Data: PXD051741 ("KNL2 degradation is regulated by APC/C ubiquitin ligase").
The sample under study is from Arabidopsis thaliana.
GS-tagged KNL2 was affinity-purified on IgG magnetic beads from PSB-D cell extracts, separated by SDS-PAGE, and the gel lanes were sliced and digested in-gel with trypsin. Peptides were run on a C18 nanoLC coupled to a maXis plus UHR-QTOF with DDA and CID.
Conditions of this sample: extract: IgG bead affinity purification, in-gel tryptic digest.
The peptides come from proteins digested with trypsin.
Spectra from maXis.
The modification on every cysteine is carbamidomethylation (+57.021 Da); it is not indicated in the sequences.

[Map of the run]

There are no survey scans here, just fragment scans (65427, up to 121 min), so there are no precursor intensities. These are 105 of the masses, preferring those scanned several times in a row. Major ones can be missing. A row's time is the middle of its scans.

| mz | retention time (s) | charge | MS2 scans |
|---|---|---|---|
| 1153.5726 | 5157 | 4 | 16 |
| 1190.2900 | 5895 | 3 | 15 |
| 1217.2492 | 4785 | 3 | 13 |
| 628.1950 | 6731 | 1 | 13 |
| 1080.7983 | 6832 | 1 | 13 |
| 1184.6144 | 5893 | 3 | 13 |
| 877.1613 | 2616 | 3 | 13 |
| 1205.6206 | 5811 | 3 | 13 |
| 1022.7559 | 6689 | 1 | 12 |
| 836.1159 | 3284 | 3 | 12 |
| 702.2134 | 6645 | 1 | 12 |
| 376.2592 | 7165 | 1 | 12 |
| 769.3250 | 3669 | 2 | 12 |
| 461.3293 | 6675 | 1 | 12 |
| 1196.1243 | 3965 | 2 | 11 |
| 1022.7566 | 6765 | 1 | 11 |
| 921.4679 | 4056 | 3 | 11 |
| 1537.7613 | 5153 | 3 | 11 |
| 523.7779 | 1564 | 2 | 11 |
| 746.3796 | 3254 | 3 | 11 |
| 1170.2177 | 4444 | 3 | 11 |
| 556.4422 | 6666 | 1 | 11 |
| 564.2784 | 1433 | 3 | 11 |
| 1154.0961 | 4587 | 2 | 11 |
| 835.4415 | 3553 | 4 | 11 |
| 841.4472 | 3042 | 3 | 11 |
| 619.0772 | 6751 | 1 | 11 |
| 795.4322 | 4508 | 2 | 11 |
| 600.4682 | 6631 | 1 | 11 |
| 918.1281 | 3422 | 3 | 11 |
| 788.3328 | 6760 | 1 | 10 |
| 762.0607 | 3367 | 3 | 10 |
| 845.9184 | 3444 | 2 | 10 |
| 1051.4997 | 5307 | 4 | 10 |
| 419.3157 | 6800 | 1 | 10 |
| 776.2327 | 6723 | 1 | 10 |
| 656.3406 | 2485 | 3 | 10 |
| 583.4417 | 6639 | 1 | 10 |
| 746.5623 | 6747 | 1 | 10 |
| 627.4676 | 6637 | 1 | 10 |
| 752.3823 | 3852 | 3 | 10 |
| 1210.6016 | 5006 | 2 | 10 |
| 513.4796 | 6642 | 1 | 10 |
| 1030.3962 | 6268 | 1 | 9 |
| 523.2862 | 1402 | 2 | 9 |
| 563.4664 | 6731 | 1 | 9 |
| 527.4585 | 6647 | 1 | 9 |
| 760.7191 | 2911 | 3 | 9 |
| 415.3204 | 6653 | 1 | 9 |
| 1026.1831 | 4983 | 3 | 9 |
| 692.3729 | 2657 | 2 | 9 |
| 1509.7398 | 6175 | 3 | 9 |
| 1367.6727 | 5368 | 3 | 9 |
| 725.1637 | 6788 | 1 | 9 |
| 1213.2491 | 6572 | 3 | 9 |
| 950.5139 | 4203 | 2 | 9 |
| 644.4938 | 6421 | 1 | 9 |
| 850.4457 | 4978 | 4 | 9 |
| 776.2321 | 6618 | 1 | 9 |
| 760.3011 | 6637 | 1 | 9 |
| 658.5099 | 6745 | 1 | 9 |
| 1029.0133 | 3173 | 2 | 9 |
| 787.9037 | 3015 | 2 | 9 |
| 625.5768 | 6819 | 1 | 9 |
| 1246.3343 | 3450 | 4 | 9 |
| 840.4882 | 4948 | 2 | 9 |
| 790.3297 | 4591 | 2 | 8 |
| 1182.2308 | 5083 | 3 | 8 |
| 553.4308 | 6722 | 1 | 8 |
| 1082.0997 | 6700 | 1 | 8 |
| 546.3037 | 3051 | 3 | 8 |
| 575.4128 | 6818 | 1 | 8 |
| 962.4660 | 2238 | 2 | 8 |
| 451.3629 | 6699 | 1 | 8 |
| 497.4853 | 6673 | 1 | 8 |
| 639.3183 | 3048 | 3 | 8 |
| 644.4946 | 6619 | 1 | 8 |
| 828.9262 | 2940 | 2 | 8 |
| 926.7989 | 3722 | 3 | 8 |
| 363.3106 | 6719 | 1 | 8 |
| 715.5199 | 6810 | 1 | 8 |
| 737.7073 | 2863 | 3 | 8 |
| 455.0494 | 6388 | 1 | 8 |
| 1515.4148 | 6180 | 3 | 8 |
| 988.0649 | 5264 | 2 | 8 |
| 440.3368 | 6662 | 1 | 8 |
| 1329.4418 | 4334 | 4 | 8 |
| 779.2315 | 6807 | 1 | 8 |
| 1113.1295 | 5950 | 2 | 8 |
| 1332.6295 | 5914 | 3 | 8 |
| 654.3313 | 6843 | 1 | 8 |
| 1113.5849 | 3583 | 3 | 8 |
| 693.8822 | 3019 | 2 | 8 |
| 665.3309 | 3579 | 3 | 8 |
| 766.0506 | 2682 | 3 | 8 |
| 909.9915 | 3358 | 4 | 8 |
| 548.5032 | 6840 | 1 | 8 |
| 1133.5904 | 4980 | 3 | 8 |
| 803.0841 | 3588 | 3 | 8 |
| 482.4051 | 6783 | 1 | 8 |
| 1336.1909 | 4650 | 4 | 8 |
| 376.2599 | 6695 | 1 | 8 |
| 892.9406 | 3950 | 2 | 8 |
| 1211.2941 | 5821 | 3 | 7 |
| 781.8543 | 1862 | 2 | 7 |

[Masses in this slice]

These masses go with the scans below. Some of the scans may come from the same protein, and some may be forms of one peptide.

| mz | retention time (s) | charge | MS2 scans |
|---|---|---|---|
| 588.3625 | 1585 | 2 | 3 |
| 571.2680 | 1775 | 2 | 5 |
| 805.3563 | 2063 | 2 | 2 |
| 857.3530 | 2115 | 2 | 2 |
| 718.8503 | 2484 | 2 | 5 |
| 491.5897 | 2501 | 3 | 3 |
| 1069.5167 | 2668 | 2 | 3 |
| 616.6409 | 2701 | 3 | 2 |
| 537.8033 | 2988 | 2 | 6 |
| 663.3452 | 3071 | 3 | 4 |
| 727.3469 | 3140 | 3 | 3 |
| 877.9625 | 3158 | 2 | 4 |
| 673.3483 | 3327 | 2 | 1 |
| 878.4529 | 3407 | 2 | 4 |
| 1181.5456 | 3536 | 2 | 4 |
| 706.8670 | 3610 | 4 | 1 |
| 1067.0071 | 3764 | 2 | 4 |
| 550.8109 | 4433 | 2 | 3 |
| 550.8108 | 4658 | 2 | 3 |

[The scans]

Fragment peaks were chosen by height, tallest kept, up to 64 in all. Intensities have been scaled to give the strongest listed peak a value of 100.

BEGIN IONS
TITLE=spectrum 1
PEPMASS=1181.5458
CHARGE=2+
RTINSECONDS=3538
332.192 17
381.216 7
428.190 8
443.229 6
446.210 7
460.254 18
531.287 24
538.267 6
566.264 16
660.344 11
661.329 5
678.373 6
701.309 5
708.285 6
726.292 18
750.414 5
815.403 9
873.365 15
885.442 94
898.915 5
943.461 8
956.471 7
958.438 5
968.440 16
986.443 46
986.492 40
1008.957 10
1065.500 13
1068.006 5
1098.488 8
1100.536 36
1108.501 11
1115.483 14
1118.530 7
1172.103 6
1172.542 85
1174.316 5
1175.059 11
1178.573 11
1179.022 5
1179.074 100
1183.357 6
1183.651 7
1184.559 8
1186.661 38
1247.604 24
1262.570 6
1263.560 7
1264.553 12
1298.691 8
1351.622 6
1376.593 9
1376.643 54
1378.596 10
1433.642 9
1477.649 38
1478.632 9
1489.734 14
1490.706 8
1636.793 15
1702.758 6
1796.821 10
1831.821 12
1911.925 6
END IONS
Putative IDs:
* MTLGYCFIEFNTPQEAQNAK (very strong, 99%)
From: Eukaryotic translation initiation factor 3 subunit B (TIF3B1, Q9C5Z1)
Annotated peaks:
332.192,y3+
443.229,y4-NH3+
460.254,y4+
531.287,y5+
538.267,a5+
566.264,b5+
708.285,b6-H2O+
726.292,b6+
873.365,b7+
885.442,y8+
898.915,y15++
968.440,b8-H2O+
986.443,b8+
986.492,y9+
1008.957,y17++
1065.500,y18++
1100.536,y10+
1115.483,b9+
1172.542,parent-H2O++
1247.604,y11+
1262.570,b10+
1376.593,b11+
1376.643,y12+
1477.649,b12+
1489.734,y13+
1636.793,y14+
1702.758,b14+
1796.821,y15+
1831.821,b15+

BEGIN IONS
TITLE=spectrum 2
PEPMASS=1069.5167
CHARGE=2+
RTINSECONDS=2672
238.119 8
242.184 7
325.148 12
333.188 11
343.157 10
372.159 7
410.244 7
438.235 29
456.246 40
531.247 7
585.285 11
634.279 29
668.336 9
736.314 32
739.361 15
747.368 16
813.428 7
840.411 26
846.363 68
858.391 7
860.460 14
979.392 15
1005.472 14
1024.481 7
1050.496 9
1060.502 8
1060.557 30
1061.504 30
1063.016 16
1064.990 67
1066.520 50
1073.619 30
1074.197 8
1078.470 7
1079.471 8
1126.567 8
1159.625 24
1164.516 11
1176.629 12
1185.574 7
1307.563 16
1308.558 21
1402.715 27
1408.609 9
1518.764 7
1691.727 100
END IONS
Putative IDs:
* KYEAEDQDVSLLLSEQDR (strong, 90%)
From: Eukaryotic translation initiation factor 3 subunit B (TIF3B1, Q9C5Z1)
Annotated peaks:
634.279,y5+
736.314,b6+
747.368,y6+
846.363,b7-H2O+
860.460,y7+
979.392,b8+
1005.472,y17++
1060.502,parent-H2O++
1060.557,y9+
1078.470,b9+
1079.471,b9+ isotope
1159.625,y10+
1402.715,y12+

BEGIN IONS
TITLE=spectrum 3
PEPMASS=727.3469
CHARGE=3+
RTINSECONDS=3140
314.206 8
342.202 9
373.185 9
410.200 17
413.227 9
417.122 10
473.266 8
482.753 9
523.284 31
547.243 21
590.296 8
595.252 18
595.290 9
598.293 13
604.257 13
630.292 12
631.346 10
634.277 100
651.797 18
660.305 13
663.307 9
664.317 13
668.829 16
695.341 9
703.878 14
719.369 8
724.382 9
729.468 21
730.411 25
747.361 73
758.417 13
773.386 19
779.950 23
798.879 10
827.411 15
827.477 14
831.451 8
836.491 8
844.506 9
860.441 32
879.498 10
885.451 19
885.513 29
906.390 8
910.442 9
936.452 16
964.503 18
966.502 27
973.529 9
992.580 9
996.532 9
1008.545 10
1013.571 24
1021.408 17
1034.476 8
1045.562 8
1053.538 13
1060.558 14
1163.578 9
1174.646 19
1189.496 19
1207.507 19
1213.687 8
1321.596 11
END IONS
Putative IDs:
* [Acetyl]-KYEAEDQDVSLLLSEQDR (very weak, 35%)
From: Eukaryotic translation initiation factor 3 subunit B (TIF3B1, Q9C5Z1), if the peptide is right
Annotated peaks:
314.206,int SLL
547.243,y4+
595.252,b10-H2O++
604.257,b10++
634.277,y5+
651.797,b11-H2O++
747.361,y6+
860.441,y7+
973.529,y8+
1021.408,b8+
1060.558,y9+
1189.496,b10-H2O+
1207.507,b10+

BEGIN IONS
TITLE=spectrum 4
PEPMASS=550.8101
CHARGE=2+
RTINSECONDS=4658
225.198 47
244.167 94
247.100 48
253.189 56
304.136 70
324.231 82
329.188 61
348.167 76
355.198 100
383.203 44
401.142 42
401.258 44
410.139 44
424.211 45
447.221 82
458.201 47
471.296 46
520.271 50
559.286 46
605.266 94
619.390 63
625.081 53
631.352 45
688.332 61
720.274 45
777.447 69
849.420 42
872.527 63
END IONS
Putative IDs:
* [Delta:H(2)C(2)]-IIAFAWEPK (strong, 90%)
From: Eukaryotic translation initiation factor 3 subunit B (TIF3B1, Q9C5Z1)
Annotated peaks:
225.198,a2+
244.167,y2+
253.189,b2+
324.231,b3+
355.198,y3-H2O+
471.296,b4+
559.286,y4+

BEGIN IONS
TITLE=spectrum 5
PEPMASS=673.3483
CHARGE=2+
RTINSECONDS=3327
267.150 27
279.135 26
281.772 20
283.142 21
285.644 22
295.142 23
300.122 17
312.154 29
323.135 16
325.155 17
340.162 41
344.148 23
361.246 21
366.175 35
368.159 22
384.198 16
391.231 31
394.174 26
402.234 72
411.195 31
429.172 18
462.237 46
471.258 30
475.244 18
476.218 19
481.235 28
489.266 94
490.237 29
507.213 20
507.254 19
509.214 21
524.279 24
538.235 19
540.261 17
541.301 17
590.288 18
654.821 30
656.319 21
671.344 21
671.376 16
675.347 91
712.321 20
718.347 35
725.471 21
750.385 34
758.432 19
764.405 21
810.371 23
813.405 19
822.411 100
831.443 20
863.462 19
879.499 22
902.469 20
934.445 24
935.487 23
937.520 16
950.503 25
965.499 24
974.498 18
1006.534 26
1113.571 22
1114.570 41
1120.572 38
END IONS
Putative IDs:
* [Delta:H(2)C(2)]-QANALFWSPTGK (strong, 85%)
From: Eukaryotic translation initiation factor 3 subunit B (TIF3B1, Q9C5Z1)
Annotated peaks:
323.135,b3-NH3+
340.162,b3+
394.174,b4-NH3+
402.234,y4+
411.195,b4+
471.258,y5-H2O+
489.266,y5+
507.254,b5-NH3+
524.279,b5+
671.344,b6+
675.347,y6+
822.411,y7+
935.487,y8+
1006.534,y9+
1120.572,y10+

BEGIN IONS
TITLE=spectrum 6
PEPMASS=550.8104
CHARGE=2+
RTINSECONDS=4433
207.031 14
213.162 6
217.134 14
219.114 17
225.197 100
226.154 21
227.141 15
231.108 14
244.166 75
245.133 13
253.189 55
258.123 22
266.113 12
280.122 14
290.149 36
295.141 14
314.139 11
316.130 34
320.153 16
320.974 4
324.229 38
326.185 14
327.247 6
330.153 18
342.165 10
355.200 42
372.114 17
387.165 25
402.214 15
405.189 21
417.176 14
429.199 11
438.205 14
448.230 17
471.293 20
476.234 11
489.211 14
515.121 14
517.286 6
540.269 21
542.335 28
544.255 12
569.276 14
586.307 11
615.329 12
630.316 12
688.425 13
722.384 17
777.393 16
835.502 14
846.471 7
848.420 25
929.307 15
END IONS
The same precursor as scan 4, but 4 min earlier. Recurring here: scan 4's b2+, b3+, b4+ and y2+.
Putative IDs:
* [Delta:H(2)C(2)]-IIAFAWEPK (strong, 90%)
From: Eukaryotic translation initiation factor 3 subunit B (TIF3B1, Q9C5Z1)
Annotated peaks:
219.114,int AF
225.197,a2+
226.154,y2-H2O+
227.141,y2-NH3+
244.166,y2+
253.189,b2+
258.123,int AW
290.149,int AFA
316.130,int WE
324.229,b3+
355.200,y3-H2O+
387.165,int AWE
405.189,int FAW
471.293,b4+
542.335,b5+
630.316,y5+
777.393,y6+
848.420,y7+

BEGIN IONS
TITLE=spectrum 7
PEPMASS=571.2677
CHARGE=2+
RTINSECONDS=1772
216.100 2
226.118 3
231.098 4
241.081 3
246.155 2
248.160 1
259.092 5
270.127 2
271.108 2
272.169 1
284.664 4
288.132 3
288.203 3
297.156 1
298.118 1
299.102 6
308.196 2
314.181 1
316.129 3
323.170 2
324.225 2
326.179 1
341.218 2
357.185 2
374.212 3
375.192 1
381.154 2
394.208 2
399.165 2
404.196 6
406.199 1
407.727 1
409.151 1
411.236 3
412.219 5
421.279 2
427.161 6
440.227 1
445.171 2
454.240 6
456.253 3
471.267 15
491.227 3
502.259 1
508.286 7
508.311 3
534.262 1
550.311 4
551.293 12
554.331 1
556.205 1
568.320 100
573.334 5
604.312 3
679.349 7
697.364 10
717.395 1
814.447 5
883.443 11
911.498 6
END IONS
Putative IDs:
* EEWEPPQAR (very strong, 99%)
From: Eukaryotic translation initiation factor 3 subunit B (TIF3B1, Q9C5Z1)
Annotated peaks:
226.118,int PQ
231.098,a2+
241.081,b2-H2O+
246.155,y2+
259.092,b2+
284.664,y5++
288.132,int EW-CO
297.156,int PQA
298.118,int EW-H2O
316.129,int EW
323.170,int PPQ
357.185,y3-NH3+
374.212,y3+
394.208,int PPQA
427.161,b3-H2O+
445.171,b3+
454.240,y4-NH3+
471.267,y4+
551.293,y5-NH3+
556.205,b4-H2O+
568.320,y5+
679.349,y6-H2O+
697.364,y6+
883.443,y7+

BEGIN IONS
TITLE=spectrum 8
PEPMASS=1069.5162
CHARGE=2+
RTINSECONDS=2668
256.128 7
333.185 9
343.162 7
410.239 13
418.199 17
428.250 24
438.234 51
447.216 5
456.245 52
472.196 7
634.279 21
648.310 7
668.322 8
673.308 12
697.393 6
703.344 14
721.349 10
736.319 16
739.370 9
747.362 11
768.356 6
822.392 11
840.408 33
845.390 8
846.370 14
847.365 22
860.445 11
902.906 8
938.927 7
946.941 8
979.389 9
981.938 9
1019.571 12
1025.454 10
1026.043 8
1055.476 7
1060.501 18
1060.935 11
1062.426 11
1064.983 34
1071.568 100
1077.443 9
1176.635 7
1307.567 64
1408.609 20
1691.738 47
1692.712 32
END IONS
The same precursor as scan 2 and at about the same time. Shared peaks include that scan's b6+, b8+, y5+, y6+ and y7+.
Putative IDs:
* KYEAEDQDVSLLLSEQDR (strong, 90%)
From: Eukaryotic translation initiation factor 3 subunit B (TIF3B1, Q9C5Z1)
Annotated peaks:
418.199,y3+
634.279,y5+
736.319,b6+
747.362,y6+
846.370,b7-H2O+
860.445,y7+
979.389,b8+
1060.501,parent-H2O++

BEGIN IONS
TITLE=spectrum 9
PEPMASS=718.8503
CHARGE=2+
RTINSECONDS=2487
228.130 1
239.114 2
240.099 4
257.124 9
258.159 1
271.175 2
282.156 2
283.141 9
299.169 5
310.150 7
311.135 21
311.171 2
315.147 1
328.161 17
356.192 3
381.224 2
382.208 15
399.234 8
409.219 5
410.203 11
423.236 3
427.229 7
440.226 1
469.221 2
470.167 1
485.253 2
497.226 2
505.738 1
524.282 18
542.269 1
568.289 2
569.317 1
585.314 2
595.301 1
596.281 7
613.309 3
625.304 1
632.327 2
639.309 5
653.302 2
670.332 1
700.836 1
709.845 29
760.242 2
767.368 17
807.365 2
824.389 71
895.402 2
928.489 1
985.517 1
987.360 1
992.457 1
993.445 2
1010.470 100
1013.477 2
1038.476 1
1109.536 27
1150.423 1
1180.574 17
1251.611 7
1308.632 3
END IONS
Putative IDs:
* QGAAVWGGADTFTR (very strong, 99%)
From: Eukaryotic translation initiation factor 3 subunit B (TIF3B1, Q9C5Z1)
Annotated peaks:
239.114,b3-H2O+
240.099,b3-NH3+
257.124,b3+
258.159,y2-H2O+
299.169,int GAAV
310.150,b4-H2O+
311.135,b4-NH3+
328.161,b4+
399.234,a5+
409.219,b5-H2O+
410.203,b5-NH3+
423.236,y3+
427.229,b5+
497.226,y9-NH3++
505.738,y9++
524.282,y4+
585.314,a6+
595.301,b6-H2O+
596.281,b6-NH3+
613.309,b6+
639.309,y5+
653.302,b7-NH3+
670.332,b7+
709.845,parent-H2O++
767.368,y7+
807.365,y8-NH3+
824.389,y8+
895.402,b10-H2O+
992.457,y9-H2O+
993.445,y9-NH3+
1010.470,y9+
1109.536,y10+
1180.574,y11+
1251.611,y12+
1308.632,y13+

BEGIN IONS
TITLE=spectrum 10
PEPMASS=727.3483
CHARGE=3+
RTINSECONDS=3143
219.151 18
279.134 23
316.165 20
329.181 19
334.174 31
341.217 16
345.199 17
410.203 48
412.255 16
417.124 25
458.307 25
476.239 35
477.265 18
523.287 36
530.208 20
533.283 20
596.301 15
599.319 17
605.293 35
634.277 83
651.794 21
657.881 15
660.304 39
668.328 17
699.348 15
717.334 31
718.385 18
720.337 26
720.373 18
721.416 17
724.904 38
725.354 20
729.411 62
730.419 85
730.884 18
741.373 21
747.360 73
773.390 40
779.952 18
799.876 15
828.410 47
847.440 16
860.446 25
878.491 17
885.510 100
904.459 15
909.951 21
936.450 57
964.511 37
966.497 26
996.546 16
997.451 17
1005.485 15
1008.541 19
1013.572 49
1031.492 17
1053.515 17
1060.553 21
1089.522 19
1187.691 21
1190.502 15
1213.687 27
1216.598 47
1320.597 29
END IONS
Putative IDs:
* [Acetyl]-KYEAEDQDVSLLLSEQDR (very weak, 30%)
From: Eukaryotic translation initiation factor 3 subunit B (TIF3B1, Q9C5Z1), if the peptide is right
Annotated peaks:
316.165,b2-H2O+
334.174,b2+
634.277,y5+
651.794,b11-H2O++
717.334,b12++
747.360,y6+
860.446,y7+
1005.485,y17++
1060.553,y9+
1190.502,b10-NH3+
1320.597,b11+

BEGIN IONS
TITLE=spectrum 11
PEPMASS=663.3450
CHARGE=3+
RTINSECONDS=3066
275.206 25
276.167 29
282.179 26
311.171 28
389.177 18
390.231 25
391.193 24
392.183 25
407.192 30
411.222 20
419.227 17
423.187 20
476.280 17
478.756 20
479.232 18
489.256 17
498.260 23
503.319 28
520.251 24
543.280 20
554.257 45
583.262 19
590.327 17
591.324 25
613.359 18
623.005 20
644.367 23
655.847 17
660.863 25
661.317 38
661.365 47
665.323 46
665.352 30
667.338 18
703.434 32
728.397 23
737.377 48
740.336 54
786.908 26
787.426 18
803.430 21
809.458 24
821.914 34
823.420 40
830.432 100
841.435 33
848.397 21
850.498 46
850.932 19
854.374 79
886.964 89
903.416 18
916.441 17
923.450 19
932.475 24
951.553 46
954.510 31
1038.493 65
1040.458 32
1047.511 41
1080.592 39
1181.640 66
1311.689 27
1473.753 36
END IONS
Putative IDs:
* NTISVYETETFSLIDKK (very strong, 99%)
From: Eukaryotic translation initiation factor 3 subunit B (TIF3B1, Q9C5Z1)
Annotated peaks:
275.206,y2+
311.171,b3-H2O+
390.231,y3+
392.183,int VYE
476.280,y8++
498.260,b5-NH3+
503.319,y4+
591.324,y10++
655.847,y11++
661.317,b6-NH3+
703.434,y6+
737.377,y12++
786.908,y13++
821.914,y14-NH3++
830.432,y14++
850.498,y7+
886.964,y15++
951.553,y8+
1080.592,y9+
1181.640,y10+
1473.753,y12+

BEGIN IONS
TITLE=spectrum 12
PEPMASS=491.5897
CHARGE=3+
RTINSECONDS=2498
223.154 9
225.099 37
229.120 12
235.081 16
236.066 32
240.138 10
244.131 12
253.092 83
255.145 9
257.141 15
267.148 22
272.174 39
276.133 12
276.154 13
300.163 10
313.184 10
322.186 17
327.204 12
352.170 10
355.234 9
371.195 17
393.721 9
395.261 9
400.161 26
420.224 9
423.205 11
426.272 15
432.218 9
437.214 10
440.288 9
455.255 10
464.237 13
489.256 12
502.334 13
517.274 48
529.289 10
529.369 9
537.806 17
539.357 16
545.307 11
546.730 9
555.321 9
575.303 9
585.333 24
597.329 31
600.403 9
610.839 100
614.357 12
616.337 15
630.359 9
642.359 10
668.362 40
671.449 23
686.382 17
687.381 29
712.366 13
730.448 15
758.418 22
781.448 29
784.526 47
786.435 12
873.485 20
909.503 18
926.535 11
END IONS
Putative IDs:
* DHFFQLAWRPR (very strong, 99%)
From: Eukaryotic translation initiation factor 3 subunit B (TIF3B1, Q9C5Z1)
Annotated peaks:
225.099,a2+
235.081,b2-H2O+
253.092,b2+
255.145,y2-NH3+
272.174,y2+
400.161,b3+
423.205,int FFQ
455.255,y7-NH3++
597.329,y4-NH3+
610.839,y9++
614.357,y4+
668.362,y5-NH3+
781.448,y6-NH3+
909.503,y7-NH3+
926.535,y7+

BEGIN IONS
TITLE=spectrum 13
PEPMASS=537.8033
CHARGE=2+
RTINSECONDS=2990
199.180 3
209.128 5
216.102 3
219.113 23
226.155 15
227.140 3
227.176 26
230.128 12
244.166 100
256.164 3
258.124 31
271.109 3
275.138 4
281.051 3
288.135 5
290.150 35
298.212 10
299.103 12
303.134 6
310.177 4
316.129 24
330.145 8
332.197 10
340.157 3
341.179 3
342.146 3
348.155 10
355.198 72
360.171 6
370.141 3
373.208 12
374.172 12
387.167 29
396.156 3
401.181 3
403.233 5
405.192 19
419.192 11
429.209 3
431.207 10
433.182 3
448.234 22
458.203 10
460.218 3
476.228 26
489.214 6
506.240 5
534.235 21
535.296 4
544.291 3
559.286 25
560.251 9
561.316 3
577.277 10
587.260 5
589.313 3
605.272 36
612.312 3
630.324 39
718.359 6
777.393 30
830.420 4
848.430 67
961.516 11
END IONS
Compared with scan 4, this peptide measures about 26.01 Da lighter. The peaks in common include scan 4's y2+ and y4+. Shifted by that mass: scan 4's b2+ to 227.176, b3+ to 298.212.
Putative IDs:
* IIAFAWEPK (very strong, 99%)
From: Eukaryotic translation initiation factor 3 subunit B (TIF3B1, Q9C5Z1)
Annotated peaks:
199.180,a2+
219.113,int AF
226.155,y2-H2O+
227.140,y2-NH3+
227.176,b2+
230.128,int AW-CO
244.166,y2+
258.124,int AW
288.135,int WE-CO
290.150,int AFA
298.212,b3+
316.129,int WE
332.197,int IAF
355.198,y3-H2O+
373.208,y3+
387.167,int AWE
403.233,int IAFA
405.192,int FAW
476.228,int AFAW
534.235,int FAWE
559.286,y4+
612.312,y5-H2O+
630.324,y5+
777.393,y6+
830.420,y7-H2O+
848.430,y7+
961.516,y8+

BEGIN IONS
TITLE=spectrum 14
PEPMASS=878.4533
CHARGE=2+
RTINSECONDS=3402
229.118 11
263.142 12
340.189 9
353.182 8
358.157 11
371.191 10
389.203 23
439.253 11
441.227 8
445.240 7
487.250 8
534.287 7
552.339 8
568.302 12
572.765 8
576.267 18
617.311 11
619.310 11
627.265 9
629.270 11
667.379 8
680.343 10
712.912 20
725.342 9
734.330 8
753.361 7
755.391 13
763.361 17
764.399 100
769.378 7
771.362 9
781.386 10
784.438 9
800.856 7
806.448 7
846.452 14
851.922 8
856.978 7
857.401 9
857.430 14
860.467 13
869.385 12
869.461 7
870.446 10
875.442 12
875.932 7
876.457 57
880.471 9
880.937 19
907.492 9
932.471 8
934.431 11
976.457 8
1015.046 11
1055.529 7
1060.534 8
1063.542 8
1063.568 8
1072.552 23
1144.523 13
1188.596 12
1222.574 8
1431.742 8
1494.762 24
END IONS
Putative IDs:
* DIPIEVLELDN[Deamidated]KNDK (weak, 60%)
* DIPIEVLELDNKN[Deamidated]DK (very weak, 20%)
From: Eukaryotic translation initiation factor 3 subunit B (TIF3B1, Q9C5Z1), if the peptide is right
Annotated peaks (first sequence):
229.118,b2+
340.189,int PIE
439.253,b4+
487.250,y4-NH3+
552.339,int PIEVL
568.302,b5+
619.310,y5+
667.379,b6+
734.330,y6+
755.391,y13-H2O++
764.399,y13++
869.461,parent-H2O++
976.457,y8+
1188.596,y10+
1494.762,b13+

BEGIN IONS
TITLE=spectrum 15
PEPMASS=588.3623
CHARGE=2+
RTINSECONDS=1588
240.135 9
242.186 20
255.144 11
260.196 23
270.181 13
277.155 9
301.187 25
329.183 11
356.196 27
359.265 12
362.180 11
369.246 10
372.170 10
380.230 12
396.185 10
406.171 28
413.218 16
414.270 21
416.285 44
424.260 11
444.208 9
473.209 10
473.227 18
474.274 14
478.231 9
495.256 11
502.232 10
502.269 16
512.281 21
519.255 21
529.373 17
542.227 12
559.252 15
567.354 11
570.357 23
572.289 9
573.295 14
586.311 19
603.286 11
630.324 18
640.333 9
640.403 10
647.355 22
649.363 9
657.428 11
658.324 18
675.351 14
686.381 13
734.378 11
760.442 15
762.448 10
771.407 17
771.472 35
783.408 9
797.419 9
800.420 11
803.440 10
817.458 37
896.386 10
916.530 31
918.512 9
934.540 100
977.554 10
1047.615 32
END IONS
Putative IDs:
* KIYNQLGVIK (very strong, 99%)
From: Eukaryotic translation initiation factor 3 subunit B (TIF3B1, Q9C5Z1)
Annotated peaks:
242.186,b2+
260.196,y2+
270.181,int LGV
277.155,int IY
356.196,int NQL
359.265,y3+
406.171,int YNQ
413.218,int NQLG
416.285,y4+
502.269,b4-NH3+
519.255,int IYNQ
529.373,y5+
630.324,b5-NH3+
640.403,y6-NH3+
647.355,b5+
657.428,y6+
760.442,b6+
771.472,y7+
800.420,b7-NH3+
817.458,b7+
916.530,b8+
934.540,y8+
1047.615,y9+

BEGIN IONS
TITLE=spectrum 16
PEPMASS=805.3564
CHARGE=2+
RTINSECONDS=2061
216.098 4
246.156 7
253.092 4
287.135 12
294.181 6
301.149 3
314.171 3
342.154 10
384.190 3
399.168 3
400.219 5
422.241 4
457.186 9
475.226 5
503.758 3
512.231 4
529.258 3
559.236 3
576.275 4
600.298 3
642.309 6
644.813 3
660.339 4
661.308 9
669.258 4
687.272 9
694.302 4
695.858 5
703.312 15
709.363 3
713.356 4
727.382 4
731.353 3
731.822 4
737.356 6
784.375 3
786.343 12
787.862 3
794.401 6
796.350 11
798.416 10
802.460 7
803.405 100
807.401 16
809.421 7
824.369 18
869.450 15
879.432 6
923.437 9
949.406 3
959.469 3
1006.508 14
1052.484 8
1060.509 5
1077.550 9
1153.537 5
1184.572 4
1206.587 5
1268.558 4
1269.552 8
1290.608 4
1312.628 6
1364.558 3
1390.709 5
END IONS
Putative IDs:
* FGHDTEVYWNDAR (very strong, 99%)
From: a variant or close relative of Eukaryotic translation initiation factor 3 subunit B (TIF3B1, Q9C5Z1)
Annotated peaks:
246.156,y2+
342.154,b3+
457.186,b4+
475.226,y4+
559.236,b9-H2O++
661.308,y5+
669.258,b6-H2O+
687.272,b6+
694.302,y11-H2O++
703.312,y11++
731.822,y12++
786.343,b7+
796.350,parent-H2O++
824.369,y6+
923.437,y7+
949.406,b8+
1052.484,y8+
1153.537,y9+
1268.558,y10+
1364.558,b11+

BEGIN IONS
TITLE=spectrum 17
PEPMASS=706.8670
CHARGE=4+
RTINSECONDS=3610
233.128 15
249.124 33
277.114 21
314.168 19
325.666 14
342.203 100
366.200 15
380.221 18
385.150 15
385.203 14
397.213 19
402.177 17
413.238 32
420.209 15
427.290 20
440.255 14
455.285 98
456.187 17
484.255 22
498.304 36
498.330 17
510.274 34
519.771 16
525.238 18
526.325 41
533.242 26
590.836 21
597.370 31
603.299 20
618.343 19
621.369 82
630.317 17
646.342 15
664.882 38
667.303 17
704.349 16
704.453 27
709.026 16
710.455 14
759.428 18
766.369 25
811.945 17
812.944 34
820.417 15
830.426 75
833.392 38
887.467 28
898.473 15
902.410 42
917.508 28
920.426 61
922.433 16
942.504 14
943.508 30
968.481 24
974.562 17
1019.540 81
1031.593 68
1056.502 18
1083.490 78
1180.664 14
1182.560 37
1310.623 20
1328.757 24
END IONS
Putative IDs:
* RPYWTESYVQWSPLGTYLVTLHK (very strong, 99%)
From: Eukaryotic translation initiation factor 3 subunit B (TIF3B1, Q9C5Z1)
Annotated peaks:
402.177,int QWS
427.290,int LVTL
484.255,int WSPL
498.304,y4+
533.242,b8-H2O++
597.370,y5+
603.299,b4+
621.369,y11++
664.882,y12++
704.349,b5+
710.455,y6+
812.944,y14-H2O++
833.392,b6+
902.410,b7-H2O+
920.426,b7+
974.562,y8+
1031.593,y9+
1083.490,b8+
1182.560,b9+
1310.623,b10+
1328.757,y12+

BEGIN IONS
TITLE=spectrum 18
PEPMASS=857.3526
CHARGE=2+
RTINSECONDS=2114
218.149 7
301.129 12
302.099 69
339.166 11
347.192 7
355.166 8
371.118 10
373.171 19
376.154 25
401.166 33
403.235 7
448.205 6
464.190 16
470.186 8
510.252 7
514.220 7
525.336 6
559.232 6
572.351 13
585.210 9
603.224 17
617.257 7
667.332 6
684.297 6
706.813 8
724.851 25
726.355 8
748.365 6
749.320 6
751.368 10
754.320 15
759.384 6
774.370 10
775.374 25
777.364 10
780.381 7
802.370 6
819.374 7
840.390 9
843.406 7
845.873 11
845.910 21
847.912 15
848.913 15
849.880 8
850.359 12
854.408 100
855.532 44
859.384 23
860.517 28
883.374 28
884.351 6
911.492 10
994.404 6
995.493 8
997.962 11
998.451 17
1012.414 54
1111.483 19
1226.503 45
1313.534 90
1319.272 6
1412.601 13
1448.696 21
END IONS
Putative IDs:
* DGEVSDVEEDEYEAK (very strong, 99%)
From: Eukaryotic translation initiation factor 3 subunit B (TIF3B1, Q9C5Z1)
Annotated peaks:
218.149,y2+
302.099,b3+
347.192,y3+
373.171,a4+
401.166,b4+
470.186,b5-H2O+
510.252,y4+
585.210,b6-H2O+
603.224,b6+
706.813,y12++
754.320,y6+
883.374,y7+
994.404,y8-H2O+
1012.414,y8+
1111.483,y9+
1226.503,y10+
1313.534,y11+
1412.601,y12+

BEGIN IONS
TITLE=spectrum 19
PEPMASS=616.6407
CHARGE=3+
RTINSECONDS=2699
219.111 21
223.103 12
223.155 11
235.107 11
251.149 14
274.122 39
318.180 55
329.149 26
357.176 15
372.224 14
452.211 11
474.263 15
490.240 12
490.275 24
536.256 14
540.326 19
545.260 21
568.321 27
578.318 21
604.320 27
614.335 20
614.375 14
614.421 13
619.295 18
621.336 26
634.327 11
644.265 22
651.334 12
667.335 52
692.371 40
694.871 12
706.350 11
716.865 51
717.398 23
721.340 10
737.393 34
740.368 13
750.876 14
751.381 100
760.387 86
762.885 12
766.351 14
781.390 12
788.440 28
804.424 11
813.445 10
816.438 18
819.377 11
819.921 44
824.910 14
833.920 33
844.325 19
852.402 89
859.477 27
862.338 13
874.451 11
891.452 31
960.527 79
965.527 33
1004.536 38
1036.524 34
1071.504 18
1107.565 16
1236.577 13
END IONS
Putative IDs:
* FAVIHGDQPRPDVSFY (very strong, 99%)
From: Eukaryotic translation initiation factor 3 subunit B (TIF3B1, Q9C5Z1)
Annotated peaks:
219.111,b2+
318.180,b3+
329.149,y2+
540.326,a5+
568.321,b5+
667.335,b12++
716.865,b13++
740.368,b7+
751.381,b14-H2O++
760.387,b14++
824.910,b15-H2O++
833.920,b15++

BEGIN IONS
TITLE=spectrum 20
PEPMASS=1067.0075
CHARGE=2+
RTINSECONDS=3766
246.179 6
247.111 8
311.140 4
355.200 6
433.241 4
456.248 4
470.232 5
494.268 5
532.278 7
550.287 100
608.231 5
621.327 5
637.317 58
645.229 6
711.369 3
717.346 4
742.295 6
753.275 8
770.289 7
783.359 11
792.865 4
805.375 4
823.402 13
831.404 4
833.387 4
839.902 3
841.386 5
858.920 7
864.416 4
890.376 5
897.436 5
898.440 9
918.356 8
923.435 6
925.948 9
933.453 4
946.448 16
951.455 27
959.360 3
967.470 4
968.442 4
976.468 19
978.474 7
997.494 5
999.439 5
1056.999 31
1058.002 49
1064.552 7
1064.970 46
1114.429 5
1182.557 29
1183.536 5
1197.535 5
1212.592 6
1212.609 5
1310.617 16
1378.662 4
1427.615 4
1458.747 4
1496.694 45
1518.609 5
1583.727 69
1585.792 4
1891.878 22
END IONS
Compared with scan 17, this peptide measures about 691.44 Da lighter. Recurring here: scan 17's b6+, b9+ and b10+. Moved by the same mass: that scan's y12+ to 637.317 (y6+ here).
Putative IDs:
* RPYWTESYVQWSPLGTY (very strong, 99%)
From: Eukaryotic translation initiation factor 3 subunit B (TIF3B1, Q9C5Z1)
Annotated peaks:
355.200,int SPLG
532.278,y5-H2O+
550.287,y5+
637.317,y6+
783.359,b12-H2O++
823.402,y7+
833.387,b6+
897.436,b14++
925.948,b15++
933.453,y8-H2O+
951.455,y8+
967.470,b16-H2O++
976.468,b16++
1058.002,parent-H2O++
1182.557,b9+
1310.617,b10+
1496.694,b11+
1583.727,b12+

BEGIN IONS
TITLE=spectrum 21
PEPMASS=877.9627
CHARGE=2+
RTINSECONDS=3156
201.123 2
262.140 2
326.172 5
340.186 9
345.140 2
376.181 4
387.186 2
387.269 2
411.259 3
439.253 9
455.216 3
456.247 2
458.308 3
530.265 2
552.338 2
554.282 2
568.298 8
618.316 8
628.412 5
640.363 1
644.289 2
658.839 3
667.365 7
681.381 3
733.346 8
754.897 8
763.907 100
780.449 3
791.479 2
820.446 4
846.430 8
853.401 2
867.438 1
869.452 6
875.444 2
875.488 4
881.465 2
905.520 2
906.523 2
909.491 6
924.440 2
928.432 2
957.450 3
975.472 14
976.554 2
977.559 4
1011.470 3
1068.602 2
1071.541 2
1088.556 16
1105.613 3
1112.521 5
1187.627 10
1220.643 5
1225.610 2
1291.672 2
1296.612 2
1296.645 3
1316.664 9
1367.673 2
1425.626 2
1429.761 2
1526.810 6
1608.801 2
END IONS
Putative IDs:
* DIPIEVLELDNKNDK (very strong, 99%)
From: Eukaryotic translation initiation factor 3 subunit B (TIF3B1, Q9C5Z1)
Annotated peaks:
201.123,a2+
262.140,y2+
326.172,b3+
340.186,int PIE
376.181,y3+
411.259,a4+
439.253,b4+
552.338,int PIEVL
568.298,b5+
618.316,y5+
658.839,y11++
667.365,b6+
681.381,int PIEVLE
733.346,y6+
754.897,y13-H2O++
763.907,y13++
780.449,b7+
820.446,y14++
846.430,y7+
869.452,parent-NH3++
909.491,b8+
957.450,y8-H2O+
975.472,y8+
1071.541,y9-NH3+
1088.556,y9+
1187.627,y10+
1316.664,y11+
1429.761,y12+
1526.810,y13+
1608.801,b14+
Probable co-eluting peptide: AEALAALTSAFNSSPSSK (2+, m/z 876.44): b5+ 456.247, b7+ 640.363, y8+ 853.401, y9+ 924.440, y10+ 1011.470, y11+ 1112.521, y12+ 1225.610, y13+ 1296.645, y14+ 1367.673

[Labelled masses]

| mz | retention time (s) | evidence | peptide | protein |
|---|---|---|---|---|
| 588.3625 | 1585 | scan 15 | KIYNQLGVIK | TIF3B1 |
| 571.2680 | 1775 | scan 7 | EEWEPPQAR | TIF3B1 |
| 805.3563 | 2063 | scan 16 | FGHDTEVYWNDAR | a variant or close relative of TIF3B1 |
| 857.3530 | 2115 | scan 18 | DGEVSDVEEDEYEAK | TIF3B1 |
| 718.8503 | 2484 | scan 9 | QGAAVWGGADTFTR | TIF3B1 |
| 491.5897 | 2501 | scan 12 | DHFFQLAWRPR | TIF3B1 |
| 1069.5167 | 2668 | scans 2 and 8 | KYEAEDQDVSLLLSEQDR | TIF3B1 |
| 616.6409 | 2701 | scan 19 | FAVIHGDQPRPDVSFY | TIF3B1 |
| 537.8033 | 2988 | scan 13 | IIAFAWEPK | TIF3B1 |
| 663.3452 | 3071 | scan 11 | NTISVYETETFSLIDKK | TIF3B1 |
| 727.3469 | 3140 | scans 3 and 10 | [Acetyl]-KYEAEDQDVSLLLSEQDR (only a guess) | TIF3B1, if the peptide is right |
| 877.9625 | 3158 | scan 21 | DIPIEVLELDNKNDK | TIF3B1 |
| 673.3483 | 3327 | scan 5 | [Delta:H(2)C(2)]-QANALFWSPTGK | TIF3B1 |
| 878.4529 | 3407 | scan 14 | DIPIEVLELDN[Deamidated]KNDK (uncertain) | TIF3B1, if the peptide is right |
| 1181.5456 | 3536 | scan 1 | MTLGYCFIEFNTPQEAQNAK | TIF3B1 |
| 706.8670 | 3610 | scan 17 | RPYWTESYVQWSPLGTYLVTLHK | TIF3B1 |
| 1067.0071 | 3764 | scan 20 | RPYWTESYVQWSPLGTY | TIF3B1 |
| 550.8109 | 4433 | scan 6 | [Delta:H(2)C(2)]-IIAFAWEPK | TIF3B1 |
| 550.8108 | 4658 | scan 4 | [Delta:H(2)C(2)]-IIAFAWEPK | TIF3B1 |

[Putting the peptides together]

- Scans 1, 2, 4, 5, 6, 7, 8, 9, 11, 12, 13, 15, 16, 17, 18, 19, 20 and 21: 15 peptides of Eukaryotic translation initiation factor 3 subunit B (TIF3B1, Q9C5Z1) or of its close relatives. Scans 3, 10 and 14 may belong here too.